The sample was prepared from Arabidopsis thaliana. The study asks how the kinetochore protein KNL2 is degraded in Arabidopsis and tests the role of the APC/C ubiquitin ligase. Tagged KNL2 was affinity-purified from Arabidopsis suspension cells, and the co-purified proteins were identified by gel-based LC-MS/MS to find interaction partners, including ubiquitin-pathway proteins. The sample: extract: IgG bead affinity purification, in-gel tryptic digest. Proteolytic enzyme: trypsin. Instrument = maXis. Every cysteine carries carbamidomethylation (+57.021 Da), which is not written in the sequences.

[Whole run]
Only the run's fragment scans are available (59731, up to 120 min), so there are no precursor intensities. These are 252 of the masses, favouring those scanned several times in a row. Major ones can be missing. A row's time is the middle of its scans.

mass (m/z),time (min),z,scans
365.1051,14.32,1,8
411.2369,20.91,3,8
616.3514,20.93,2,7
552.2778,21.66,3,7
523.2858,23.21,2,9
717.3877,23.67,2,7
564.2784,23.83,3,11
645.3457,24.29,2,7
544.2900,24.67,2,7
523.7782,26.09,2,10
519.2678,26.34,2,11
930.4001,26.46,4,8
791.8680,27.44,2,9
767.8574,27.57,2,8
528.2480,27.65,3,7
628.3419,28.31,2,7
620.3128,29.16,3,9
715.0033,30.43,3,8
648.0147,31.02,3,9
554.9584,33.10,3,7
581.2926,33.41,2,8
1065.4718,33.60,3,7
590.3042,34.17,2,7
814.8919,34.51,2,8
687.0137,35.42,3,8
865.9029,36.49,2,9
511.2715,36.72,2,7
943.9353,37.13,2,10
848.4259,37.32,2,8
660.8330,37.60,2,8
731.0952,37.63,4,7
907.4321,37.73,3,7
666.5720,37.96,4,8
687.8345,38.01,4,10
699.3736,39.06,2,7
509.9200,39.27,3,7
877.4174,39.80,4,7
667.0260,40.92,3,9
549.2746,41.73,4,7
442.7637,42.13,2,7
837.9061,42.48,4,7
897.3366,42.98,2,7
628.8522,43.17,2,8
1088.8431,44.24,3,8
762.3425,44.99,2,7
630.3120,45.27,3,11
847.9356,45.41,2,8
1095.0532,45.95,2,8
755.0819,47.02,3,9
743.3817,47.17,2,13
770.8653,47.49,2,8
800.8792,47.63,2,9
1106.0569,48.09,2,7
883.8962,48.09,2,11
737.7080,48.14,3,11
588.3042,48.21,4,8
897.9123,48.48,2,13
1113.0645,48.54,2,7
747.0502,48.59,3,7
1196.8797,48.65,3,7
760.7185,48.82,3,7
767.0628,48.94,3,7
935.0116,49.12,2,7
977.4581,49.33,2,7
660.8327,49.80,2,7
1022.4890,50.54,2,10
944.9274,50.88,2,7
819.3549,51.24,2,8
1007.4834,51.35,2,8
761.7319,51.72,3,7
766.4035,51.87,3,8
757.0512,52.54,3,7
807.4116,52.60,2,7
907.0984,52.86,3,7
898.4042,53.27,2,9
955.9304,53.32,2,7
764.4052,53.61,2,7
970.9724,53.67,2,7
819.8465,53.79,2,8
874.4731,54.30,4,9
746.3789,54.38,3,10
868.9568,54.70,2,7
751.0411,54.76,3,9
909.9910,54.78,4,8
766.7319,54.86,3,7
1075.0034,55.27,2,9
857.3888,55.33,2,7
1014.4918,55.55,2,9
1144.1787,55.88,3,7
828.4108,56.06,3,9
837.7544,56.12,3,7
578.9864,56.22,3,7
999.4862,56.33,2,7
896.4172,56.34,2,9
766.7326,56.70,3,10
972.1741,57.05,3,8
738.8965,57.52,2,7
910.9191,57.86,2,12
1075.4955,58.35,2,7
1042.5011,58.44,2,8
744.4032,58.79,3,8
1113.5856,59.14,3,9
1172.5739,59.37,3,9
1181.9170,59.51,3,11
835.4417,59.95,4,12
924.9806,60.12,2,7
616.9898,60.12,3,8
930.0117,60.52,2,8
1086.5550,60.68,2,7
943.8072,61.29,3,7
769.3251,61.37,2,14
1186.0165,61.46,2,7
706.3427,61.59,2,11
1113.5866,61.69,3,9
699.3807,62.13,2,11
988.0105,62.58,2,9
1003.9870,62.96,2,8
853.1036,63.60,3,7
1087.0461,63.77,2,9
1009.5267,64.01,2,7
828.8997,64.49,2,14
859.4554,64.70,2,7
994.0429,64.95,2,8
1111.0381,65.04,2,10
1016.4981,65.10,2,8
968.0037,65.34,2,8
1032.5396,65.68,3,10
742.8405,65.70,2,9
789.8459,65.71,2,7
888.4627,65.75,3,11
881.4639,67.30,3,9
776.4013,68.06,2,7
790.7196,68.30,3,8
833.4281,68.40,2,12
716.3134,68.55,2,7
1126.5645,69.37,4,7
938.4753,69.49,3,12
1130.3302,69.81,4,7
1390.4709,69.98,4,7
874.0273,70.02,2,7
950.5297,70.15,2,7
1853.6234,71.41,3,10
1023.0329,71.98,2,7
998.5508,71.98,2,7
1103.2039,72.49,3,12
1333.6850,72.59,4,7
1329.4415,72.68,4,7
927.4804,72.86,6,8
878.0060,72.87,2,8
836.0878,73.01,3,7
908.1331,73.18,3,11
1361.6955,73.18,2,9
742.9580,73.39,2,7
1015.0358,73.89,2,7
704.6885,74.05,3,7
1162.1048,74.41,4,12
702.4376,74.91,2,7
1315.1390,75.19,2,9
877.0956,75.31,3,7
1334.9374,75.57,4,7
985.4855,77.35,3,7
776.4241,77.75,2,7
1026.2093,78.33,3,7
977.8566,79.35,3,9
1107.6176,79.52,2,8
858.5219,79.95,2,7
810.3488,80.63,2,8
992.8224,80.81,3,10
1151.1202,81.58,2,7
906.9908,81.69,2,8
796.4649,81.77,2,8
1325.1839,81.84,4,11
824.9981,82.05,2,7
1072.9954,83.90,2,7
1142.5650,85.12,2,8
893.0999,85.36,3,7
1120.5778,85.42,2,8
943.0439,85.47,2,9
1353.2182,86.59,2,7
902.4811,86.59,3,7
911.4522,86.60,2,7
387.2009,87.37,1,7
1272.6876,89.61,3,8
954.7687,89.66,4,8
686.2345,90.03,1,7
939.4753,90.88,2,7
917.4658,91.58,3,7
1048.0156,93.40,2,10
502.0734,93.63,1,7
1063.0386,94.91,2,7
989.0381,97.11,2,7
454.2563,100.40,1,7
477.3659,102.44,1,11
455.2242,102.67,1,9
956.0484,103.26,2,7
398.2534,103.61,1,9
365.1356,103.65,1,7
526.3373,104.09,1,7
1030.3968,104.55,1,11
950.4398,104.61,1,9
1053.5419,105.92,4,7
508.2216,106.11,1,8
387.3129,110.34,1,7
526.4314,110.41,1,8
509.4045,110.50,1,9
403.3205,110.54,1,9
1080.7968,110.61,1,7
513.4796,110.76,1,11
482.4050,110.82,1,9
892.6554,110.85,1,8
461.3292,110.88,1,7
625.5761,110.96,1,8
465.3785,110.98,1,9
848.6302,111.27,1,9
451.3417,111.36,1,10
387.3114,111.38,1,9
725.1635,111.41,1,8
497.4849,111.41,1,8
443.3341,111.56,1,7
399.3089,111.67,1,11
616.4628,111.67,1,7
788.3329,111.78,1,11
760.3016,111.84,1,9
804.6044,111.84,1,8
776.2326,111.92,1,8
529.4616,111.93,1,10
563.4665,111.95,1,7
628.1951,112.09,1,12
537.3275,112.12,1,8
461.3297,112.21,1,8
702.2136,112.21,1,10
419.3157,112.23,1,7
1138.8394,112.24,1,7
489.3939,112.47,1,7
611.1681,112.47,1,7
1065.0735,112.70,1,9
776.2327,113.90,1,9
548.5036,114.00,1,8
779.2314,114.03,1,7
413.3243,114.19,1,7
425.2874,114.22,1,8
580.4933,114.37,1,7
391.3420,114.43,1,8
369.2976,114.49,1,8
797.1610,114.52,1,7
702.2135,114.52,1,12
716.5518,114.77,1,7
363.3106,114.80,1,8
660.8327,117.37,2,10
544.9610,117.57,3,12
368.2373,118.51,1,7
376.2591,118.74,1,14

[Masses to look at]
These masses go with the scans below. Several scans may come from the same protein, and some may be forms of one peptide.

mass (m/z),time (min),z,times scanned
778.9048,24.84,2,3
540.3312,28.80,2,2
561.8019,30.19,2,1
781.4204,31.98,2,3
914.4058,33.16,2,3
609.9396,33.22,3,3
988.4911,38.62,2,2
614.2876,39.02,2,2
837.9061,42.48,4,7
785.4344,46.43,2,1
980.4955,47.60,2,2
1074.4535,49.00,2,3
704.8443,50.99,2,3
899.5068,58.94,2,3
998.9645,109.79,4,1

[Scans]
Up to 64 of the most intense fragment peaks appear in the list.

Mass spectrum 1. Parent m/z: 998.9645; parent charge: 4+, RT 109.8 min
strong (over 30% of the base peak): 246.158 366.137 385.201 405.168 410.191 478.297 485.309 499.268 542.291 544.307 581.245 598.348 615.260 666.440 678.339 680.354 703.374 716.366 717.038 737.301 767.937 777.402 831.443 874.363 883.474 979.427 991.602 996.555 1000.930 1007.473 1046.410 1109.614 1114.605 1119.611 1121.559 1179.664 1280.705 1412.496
Plausible peptides: unknown

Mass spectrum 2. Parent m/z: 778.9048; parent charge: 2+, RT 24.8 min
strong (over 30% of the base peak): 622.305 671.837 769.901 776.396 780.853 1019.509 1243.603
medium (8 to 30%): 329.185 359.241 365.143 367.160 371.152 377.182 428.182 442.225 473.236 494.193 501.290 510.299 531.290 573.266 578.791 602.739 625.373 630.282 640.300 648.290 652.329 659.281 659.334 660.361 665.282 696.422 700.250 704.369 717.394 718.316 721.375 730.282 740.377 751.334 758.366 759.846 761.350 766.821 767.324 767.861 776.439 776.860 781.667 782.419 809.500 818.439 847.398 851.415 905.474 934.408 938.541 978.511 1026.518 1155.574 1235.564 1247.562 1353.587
Plausible peptides:
- TIVSHNSTSVGDALR (99%)
Explained peaks: 359.241 y3; 531.290 y5; 578.791 y11^2+; 622.305 y12^2+; 652.329 b6; 671.837 y13^2+; 717.394 y7; 721.375 b7-18; 769.901 parent-18^2+; 818.439 y8; 905.474 y9; 1019.509 y10; 1026.518 b10; 1243.603 y12

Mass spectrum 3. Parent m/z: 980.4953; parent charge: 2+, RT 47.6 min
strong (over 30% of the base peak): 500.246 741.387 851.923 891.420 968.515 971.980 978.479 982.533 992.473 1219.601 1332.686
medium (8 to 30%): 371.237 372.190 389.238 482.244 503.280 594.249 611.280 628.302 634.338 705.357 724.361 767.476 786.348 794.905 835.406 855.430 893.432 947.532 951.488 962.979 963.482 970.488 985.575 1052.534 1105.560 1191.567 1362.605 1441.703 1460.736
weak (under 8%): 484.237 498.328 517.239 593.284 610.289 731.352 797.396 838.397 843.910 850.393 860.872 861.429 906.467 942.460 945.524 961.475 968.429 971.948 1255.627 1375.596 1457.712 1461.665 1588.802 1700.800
Plausible peptides:
- SGINQQINITGEMANEIK (99%)
Explained peaks: 372.190 b4; 389.238 y3; 482.244 b5-18; 500.246 b5; 503.280 y4; 610.289 b6-18; 611.280 b6-17; 628.302 b6; 705.357 y6; 724.361 b7-17; 741.387 b7; 794.905 y14^2+; 838.397 b8-17; 851.923 y15^2+; 855.430 b8; 891.420 y8; 951.488 b9-17; 968.515 b9; 971.980 parent-17^2+; 992.473 y9; 1052.534 b10-17; 1105.560 y10; 1219.601 y11; 1255.627 b12; 1332.686 y12; 1457.712 b14; 1460.736 y13; 1588.802 y14; 1700.800 b16

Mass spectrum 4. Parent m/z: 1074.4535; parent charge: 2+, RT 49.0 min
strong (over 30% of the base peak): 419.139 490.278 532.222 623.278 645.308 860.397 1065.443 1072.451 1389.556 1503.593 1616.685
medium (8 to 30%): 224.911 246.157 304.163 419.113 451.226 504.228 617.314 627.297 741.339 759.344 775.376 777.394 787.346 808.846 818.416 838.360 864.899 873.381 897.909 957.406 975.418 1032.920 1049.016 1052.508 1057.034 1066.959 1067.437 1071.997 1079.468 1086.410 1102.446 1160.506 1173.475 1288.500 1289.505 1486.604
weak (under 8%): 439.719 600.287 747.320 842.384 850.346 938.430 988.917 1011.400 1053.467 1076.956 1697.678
Plausible peptides:
- SDTDIINTDANDSYGDFER (99%)
Explained peaks: 304.163 y2; 419.139 b4; 451.226 y3; 504.228 a5; 532.222 b5; 617.314 a6; 623.278 y5; 627.297 b6-18; 645.308 b6; 741.339 b7-18; 759.344 b7; 808.846 y14^2+; 842.384 b8-18; 860.397 b8; 873.381 y7; 957.406 b9-18; 975.418 b9; 1065.443 parent-18^2+; 1102.446 y9; 1160.506 b11; 1173.475 y10; 1288.500 y11; 1289.505 y11 13C; 1389.556 y12; 1503.593 y13; 1616.685 y14; 1697.678 b16

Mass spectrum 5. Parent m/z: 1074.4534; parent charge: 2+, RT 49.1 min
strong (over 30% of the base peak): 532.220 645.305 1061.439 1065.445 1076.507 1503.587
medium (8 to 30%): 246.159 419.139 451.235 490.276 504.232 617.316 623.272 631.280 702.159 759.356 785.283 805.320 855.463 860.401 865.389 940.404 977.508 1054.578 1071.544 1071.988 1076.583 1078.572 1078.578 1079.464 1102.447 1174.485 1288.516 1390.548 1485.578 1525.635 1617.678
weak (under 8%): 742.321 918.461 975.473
The same precursor as scan 4 and at about the same time. The peaks in common include scan 4's b6, b7, b8, y3, y5, y9, y11 and y13.
Plausible peptides:
- SDTDIINTDANDSYGDFER (90%)
Explained peaks: 419.139 b4; 451.235 y3; 504.232 a5; 532.220 b5; 617.316 a6; 623.272 y5; 645.305 b6; 742.321 b7-17; 759.356 b7; 860.401 b8; 865.389 y15^2+; 1065.445 parent-18^2+; 1102.447 y9; 1288.516 y11; 1485.578 y13-18; 1503.587 y13; 1525.635 b14

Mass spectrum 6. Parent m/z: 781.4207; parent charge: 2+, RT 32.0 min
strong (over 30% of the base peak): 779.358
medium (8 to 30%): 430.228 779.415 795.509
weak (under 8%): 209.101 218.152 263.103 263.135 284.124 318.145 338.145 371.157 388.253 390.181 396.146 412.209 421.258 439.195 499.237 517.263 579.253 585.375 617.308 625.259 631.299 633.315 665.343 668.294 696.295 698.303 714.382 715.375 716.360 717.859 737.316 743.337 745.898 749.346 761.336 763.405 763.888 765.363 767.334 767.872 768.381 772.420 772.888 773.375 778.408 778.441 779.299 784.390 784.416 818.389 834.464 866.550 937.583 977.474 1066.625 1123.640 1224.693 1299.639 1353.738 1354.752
Plausible peptides:
- AHETGEAAPIPITVR (99%)
Explained peaks: 209.101 b2; 338.145 b3; 439.195 b4; 585.375 y5; 625.259 b6; 696.295 b7; 745.898 y14^2+; 767.334 b8; 772.420 parent-18^2+; 795.509 y7; 866.550 y8; 937.583 y9; 977.474 b10; 1066.625 y10; 1123.640 y11; 1224.693 y12; 1353.738 y13

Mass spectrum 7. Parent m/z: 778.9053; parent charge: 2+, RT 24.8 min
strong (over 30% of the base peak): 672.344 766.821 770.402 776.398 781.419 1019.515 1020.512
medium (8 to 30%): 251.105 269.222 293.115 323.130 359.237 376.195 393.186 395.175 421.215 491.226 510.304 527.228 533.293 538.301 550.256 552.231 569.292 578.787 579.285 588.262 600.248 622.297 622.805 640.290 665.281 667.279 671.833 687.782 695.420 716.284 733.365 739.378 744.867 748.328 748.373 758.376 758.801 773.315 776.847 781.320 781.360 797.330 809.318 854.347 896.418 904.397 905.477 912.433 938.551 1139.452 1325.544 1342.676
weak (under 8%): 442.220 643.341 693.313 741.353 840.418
Same precursor as scan 2 and at about the same time. Shared peaks include that scan's y3, y9, y10, y11^2+, y12^2+ and y13^2+.
Plausible peptides:
- TIVSHNSTSVGDALR (99%)
Explained peaks: 359.237 y3; 510.304 a5; 538.301 b5; 578.787 y11^2+; 579.285 y11^2+ 13C; 622.297 y12^2+; 671.833 y13^2+; 739.378 b7; 770.402 parent-17^2+; 840.418 b8; 905.477 y9; 1019.515 y10; 1020.512 y10 13C; 1342.676 y13

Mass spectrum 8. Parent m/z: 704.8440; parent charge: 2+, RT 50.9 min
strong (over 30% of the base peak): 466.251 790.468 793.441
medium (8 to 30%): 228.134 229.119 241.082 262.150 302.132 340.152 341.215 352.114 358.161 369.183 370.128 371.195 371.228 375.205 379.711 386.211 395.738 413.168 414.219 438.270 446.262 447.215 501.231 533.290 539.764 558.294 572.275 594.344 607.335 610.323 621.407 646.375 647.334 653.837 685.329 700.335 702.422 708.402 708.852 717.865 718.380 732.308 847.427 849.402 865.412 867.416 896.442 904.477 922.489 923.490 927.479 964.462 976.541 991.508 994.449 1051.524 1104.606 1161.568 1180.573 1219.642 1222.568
Plausible peptides:
- EVEEEFLSAVEK (99%)
Explained peaks: 229.119 b2; 340.152 b3-18; 358.161 b3; 371.228 int LSAV; 446.262 y4; 533.290 y5; 646.375 y6; 793.441 y7; 904.477 y8-18; 922.489 y8; 1051.524 y9; 1180.573 y10

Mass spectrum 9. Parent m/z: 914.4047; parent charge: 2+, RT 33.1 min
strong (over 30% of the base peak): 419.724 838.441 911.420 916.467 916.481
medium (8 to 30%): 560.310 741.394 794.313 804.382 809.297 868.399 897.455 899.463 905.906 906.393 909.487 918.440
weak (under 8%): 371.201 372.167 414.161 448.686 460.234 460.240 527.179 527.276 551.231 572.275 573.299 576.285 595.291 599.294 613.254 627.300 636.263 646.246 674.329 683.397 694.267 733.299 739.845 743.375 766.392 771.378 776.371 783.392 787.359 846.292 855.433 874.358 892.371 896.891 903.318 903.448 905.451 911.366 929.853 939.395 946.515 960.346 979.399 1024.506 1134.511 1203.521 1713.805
Plausible peptides:
- FSDENTDSKEDNWLK (90%)
Explained peaks: 560.310 y4; 694.267 b6; 739.845 y12^2+; 787.359 y6-17; 804.382 y6; 809.297 b7; 905.906 parent-17^2+

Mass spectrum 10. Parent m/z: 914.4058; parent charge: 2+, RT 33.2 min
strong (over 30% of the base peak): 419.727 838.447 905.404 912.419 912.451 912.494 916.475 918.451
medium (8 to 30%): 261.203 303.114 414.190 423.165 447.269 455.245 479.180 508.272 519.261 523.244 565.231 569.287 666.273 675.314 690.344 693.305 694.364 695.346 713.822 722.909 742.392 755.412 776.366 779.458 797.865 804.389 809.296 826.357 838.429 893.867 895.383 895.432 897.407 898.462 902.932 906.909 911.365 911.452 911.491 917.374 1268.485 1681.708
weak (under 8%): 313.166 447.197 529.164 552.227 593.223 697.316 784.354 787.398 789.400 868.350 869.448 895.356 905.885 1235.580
Plausible peptides:
- FSDENTDSKEDNWLK (90%)
Explained peaks: 479.180 b4; 593.223 b5; 675.314 y11^2+; 804.389 y6; 809.296 b7; 905.404 parent-18^2+; 905.885 parent-17^2+; 1235.580 y10; 1268.485 b11; 1681.708 b14

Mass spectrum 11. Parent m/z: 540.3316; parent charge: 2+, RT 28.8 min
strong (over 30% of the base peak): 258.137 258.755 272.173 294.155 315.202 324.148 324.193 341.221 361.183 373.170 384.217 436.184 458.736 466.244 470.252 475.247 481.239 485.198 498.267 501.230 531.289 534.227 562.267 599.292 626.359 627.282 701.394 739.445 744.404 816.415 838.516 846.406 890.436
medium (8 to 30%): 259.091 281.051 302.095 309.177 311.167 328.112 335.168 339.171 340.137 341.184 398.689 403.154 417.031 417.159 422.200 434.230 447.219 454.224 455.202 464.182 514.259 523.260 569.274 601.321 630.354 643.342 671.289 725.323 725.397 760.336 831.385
Plausible peptides:
- LQVLKPEPR (99%)
Explained peaks: 272.173 y2; 324.193 b3-17; 341.221 b3; 481.239 y4-17; 498.267 y4; 626.359 y5; 739.445 y6; 838.516 y7

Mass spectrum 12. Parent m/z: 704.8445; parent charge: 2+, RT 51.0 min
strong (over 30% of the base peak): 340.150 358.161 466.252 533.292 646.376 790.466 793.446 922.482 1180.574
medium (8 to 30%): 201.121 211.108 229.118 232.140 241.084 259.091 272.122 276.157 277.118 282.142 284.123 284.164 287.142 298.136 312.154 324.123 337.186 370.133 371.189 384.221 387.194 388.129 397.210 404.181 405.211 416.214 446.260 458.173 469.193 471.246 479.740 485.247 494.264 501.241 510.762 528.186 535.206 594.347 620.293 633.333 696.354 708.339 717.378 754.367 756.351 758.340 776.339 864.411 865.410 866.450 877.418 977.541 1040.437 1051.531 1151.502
Same precursor as scan 8 and at about the same time. The peaks in common include that scan's b3, y4, y5, y6, y7, y8, y9 and y10.
Plausible peptides:
- EVEEEFLSAVEK (99%)
Explained peaks: 201.121 a2; 211.108 b2-18; 229.118 b2; 276.157 y2; 340.150 b3-18; 358.161 b3; 446.260 y4; 469.193 b4-18; 533.292 y5; 535.206 int EEEF; 646.376 y6; 793.446 y7; 922.482 y8; 1051.531 y9; 1180.574 y10

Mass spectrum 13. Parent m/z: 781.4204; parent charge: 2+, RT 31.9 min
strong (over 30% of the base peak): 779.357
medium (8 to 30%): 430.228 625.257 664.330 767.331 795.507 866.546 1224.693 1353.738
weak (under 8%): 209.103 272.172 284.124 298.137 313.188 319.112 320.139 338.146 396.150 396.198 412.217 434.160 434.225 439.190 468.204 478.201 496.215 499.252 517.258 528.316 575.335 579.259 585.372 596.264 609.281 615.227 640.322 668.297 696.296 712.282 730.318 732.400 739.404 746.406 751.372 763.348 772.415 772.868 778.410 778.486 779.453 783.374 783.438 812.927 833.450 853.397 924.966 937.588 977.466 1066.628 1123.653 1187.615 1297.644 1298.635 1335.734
The same precursor as scan 6 and at about the same time. Recurring here: that scan's y5, y7, y8, y9, y10, y11, y12 and y13.
Plausible peptides:
- AHETGEAAPIPITVR (99%)
Explained peaks: 209.103 b2; 320.139 b3-18; 338.146 b3; 439.190 b4; 478.201 b5-18; 496.215 b5; 585.372 y5; 625.257 b6; 668.297 a7; 696.296 b7; 767.331 b8; 772.415 parent-18^2+; 778.486 y7-17; 795.507 y7; 866.546 y8; 937.588 y9; 977.466 b10; 1066.628 y10; 1123.653 y11; 1187.615 b12; 1224.693 y12; 1335.734 y13-18; 1353.738 y13

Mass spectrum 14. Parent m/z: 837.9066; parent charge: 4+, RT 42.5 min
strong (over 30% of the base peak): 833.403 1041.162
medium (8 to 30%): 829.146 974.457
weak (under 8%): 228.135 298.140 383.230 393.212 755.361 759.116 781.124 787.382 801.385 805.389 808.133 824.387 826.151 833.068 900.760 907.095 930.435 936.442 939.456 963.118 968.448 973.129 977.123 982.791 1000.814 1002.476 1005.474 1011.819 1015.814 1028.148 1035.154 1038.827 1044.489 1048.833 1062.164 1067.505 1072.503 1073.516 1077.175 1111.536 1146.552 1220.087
Plausible peptides: no confident match

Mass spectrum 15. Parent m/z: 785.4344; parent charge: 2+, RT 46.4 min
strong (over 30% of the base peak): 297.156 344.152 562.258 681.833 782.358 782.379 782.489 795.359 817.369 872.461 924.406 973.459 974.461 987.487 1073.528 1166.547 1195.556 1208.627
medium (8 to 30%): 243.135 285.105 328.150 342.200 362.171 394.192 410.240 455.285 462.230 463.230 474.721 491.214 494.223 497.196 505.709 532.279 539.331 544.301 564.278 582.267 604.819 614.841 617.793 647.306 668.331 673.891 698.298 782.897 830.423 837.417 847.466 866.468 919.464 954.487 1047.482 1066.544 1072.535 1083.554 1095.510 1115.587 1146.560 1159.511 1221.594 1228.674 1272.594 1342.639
Plausible peptides:
- IEVLKDPFPLNER (90%)
Explained peaks: 243.135 b2; 342.200 b3; 455.285 b4; 614.841 y10^2+; 872.461 y7; 987.487 y8; 1115.587 y9; 1228.674 y10

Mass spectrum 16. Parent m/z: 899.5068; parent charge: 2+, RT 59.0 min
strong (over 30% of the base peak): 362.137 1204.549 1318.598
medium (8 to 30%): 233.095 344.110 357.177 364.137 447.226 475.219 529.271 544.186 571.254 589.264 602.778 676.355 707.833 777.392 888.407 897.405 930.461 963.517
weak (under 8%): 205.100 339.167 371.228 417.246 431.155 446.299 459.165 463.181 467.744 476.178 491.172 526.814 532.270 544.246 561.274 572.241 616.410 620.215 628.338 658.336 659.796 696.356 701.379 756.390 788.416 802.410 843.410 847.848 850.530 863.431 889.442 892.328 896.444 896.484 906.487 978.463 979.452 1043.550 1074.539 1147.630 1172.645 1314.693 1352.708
Plausible peptides:
- ITGVIASLLSSQVPEQR (90%)
Explained peaks: 371.228 b4; 529.271 y4; 628.338 y5; 756.390 y6; 850.530 b9-18; 930.461 y8; 1043.550 y9; 1314.693 y12

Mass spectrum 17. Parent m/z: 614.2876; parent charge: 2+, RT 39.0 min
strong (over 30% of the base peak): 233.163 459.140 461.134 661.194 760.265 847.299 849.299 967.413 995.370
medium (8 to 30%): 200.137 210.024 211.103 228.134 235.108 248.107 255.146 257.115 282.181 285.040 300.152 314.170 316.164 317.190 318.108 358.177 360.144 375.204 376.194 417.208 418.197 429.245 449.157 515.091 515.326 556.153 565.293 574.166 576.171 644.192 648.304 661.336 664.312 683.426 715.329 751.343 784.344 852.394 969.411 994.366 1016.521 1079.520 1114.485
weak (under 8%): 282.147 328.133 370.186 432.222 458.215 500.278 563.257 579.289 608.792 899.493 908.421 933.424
Plausible peptides:
- LFDTSTMDAAR (99%)
Explained peaks: 233.163 a2; 317.190 y3; 358.177 b3-18; 432.222 y4; 563.257 y5; 664.312 y6; 751.343 y7; 852.394 y8; 967.413 y9; 1114.485 y10

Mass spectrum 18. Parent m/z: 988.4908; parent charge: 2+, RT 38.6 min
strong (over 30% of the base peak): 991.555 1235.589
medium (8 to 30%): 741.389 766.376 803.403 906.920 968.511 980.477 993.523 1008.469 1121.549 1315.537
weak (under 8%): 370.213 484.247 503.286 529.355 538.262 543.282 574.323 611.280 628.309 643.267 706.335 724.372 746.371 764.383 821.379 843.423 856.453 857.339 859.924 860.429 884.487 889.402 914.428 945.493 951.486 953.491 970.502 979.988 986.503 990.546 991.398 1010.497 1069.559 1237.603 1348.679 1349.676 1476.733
Against scan 3, this peptide measures about 15.99 Da heavier. Shared peaks include that scan's b6, b7, b9 and y4. Shifted by that mass: scan 3's y9 to 1008.469, y10 to 1121.549, y11 to 1235.589, y12 to 1348.679, y13 to 1476.733.
Plausible peptides:
- SGINQQINITGEM(+15.99)ANEIK (99%)
Explained peaks: 503.286 y4; 574.323 y5; 611.280 b6-17; 628.309 b6; 724.372 b7-17; 741.389 b7; 843.423 y8-64; 859.924 y15^2+; 860.429 y15^2+ 13C; 889.402 y8-18; 951.486 b9-17; 968.511 b9; 979.988 parent-17^2+; 1008.469 y9; 1069.559 b10; 1121.549 y10; 1235.589 y11; 1237.603 b12-18; 1348.679 y12; 1349.676 y12 13C; 1476.733 y13

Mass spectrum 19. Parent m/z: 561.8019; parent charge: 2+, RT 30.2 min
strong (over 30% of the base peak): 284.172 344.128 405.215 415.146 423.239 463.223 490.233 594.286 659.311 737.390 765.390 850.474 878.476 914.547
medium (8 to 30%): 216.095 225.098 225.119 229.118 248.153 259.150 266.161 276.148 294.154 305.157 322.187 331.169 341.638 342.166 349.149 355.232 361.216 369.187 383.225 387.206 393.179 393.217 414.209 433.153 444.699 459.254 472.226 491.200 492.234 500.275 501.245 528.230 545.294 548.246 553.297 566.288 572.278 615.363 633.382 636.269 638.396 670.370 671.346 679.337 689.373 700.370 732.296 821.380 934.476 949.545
Plausible peptides:
- HSVVPIPMDK (90%)
Explained peaks: 225.098 b2; 393.179 y3; 423.239 b4; 472.226 y4-18; 490.233 y4; 553.297 parent-17^2+; 615.363 b6-18; 633.382 b6; 700.370 y6

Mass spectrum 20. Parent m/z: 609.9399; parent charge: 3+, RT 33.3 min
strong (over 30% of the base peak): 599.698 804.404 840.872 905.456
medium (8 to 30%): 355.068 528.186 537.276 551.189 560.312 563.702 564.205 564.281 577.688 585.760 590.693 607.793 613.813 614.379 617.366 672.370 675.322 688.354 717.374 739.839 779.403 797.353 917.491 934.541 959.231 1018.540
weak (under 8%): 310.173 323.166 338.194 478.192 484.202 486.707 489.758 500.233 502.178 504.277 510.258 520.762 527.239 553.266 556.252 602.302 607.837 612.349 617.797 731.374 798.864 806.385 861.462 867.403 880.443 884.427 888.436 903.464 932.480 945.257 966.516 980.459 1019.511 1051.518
Plausible peptides:
- FSDENTDSKEDNWLK (99%)
Explained peaks: 510.258 y8^2+; 560.312 y4; 675.322 y11^2+; 739.839 y12^2+; 797.353 y13^2+; 840.872 y14^2+; 932.480 y7; 1019.511 y8

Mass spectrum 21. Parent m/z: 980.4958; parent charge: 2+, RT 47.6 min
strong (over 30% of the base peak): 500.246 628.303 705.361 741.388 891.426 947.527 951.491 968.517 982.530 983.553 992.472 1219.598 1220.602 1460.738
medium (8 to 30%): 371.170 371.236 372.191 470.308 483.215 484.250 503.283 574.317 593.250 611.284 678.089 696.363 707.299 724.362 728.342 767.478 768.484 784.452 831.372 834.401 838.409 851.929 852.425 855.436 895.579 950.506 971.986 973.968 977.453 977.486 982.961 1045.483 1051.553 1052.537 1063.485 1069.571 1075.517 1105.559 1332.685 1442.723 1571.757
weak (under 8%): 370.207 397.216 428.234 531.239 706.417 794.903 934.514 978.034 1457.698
The same precursor as scan 3 and at about the same time. The peaks in common include that scan's y8, y9, y10, y11, y12, y13, y14^2+ and y15^2+.
Plausible peptides:
- SGINQQINITGEMANEIK (99%)
Explained peaks: 370.207 int QQI; 371.170 int NQQ; 371.236 y3-18; 372.191 b4; 483.215 b5-17; 484.250 int INQQ; 500.246 b5; 503.283 y4; 574.317 y5; 611.284 b6-17; 628.303 b6; 705.361 y6; 724.362 b7-17; 741.388 b7; 794.903 y14^2+; 834.401 y7; 838.409 b8-17; 851.929 y15^2+; 852.425 y15^2+ 13C; 855.436 b8; 891.426 y8; 950.506 b9-18; 951.491 b9-17; 968.517 b9; 971.986 parent-17^2+; 992.472 y9; 1051.553 b10-18; 1052.537 b10-17; 1069.571 b10; 1105.559 y10; 1219.598 y11; 1332.685 y12; 1442.723 y13-18; 1457.698 b14; 1460.738 y13; 1571.757 b15
Further peaks fit a co-eluting peptide: M(+15.99)MLTVDENLKPLSVPVR (2+), giving 470.308 y4; 767.478 y7; 895.579 y8; 1063.485 b9

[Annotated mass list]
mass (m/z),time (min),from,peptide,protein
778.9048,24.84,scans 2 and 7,TIVSHNSTSVGDALR,Translation initiation factor eIF2B subunit epsilon (A0A654FQY7)
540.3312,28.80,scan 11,LQVLKPEPR,HLB1
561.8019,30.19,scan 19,HSVVPIPMDK,Translation initiation factor eIF2B subunit epsilon (A0A654FQY7)
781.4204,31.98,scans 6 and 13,AHETGEAAPIPITVR,MCM5
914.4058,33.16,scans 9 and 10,FSDENTDSKEDNWLK,MCM5
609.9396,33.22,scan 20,FSDENTDSKEDNWLK,MCM5
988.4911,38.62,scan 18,SGINQQINITGEM(+15.99)ANEIK,MCM5
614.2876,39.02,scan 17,LFDTSTMDAAR,MCM5
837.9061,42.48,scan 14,unassigned,-
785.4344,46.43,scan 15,IEVLKDPFPLNER,F7F22.4 (Q9SHN6)
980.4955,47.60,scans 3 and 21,SGINQQINITGEMANEIK,MCM5
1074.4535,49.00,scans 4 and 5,SDTDIINTDANDSYGDFER,Translation initiation factor eIF2B subunit epsilon (A0A654FQY7)
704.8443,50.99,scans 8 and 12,EVEEEFLSAVEK,Translation initiation factor eIF2B subunit epsilon (A0A654FQY7)
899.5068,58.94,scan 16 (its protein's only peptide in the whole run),ITGVIASLLSSQVPEQR,AGD3 (rests on one peptide)
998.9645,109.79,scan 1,unassigned,-

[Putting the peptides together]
- Scans 2, 4, 5, 7, 8, 12 and 19: 4 peptides of Translation initiation factor eIF2B subunit epsilon (At4g18300, A0A654FQY7). These scans cover residues 104-118, 492-501 and 528-558 of its 709 residues.
- Scans 3, 6, 9, 10, 13, 17, 18, 20 and 21: 4 peptides of DNA replication licensing factor MCM5 (MCM5, O80786). These scans cover residues 541-555, 592-606 and 638-666 of its 727 residues.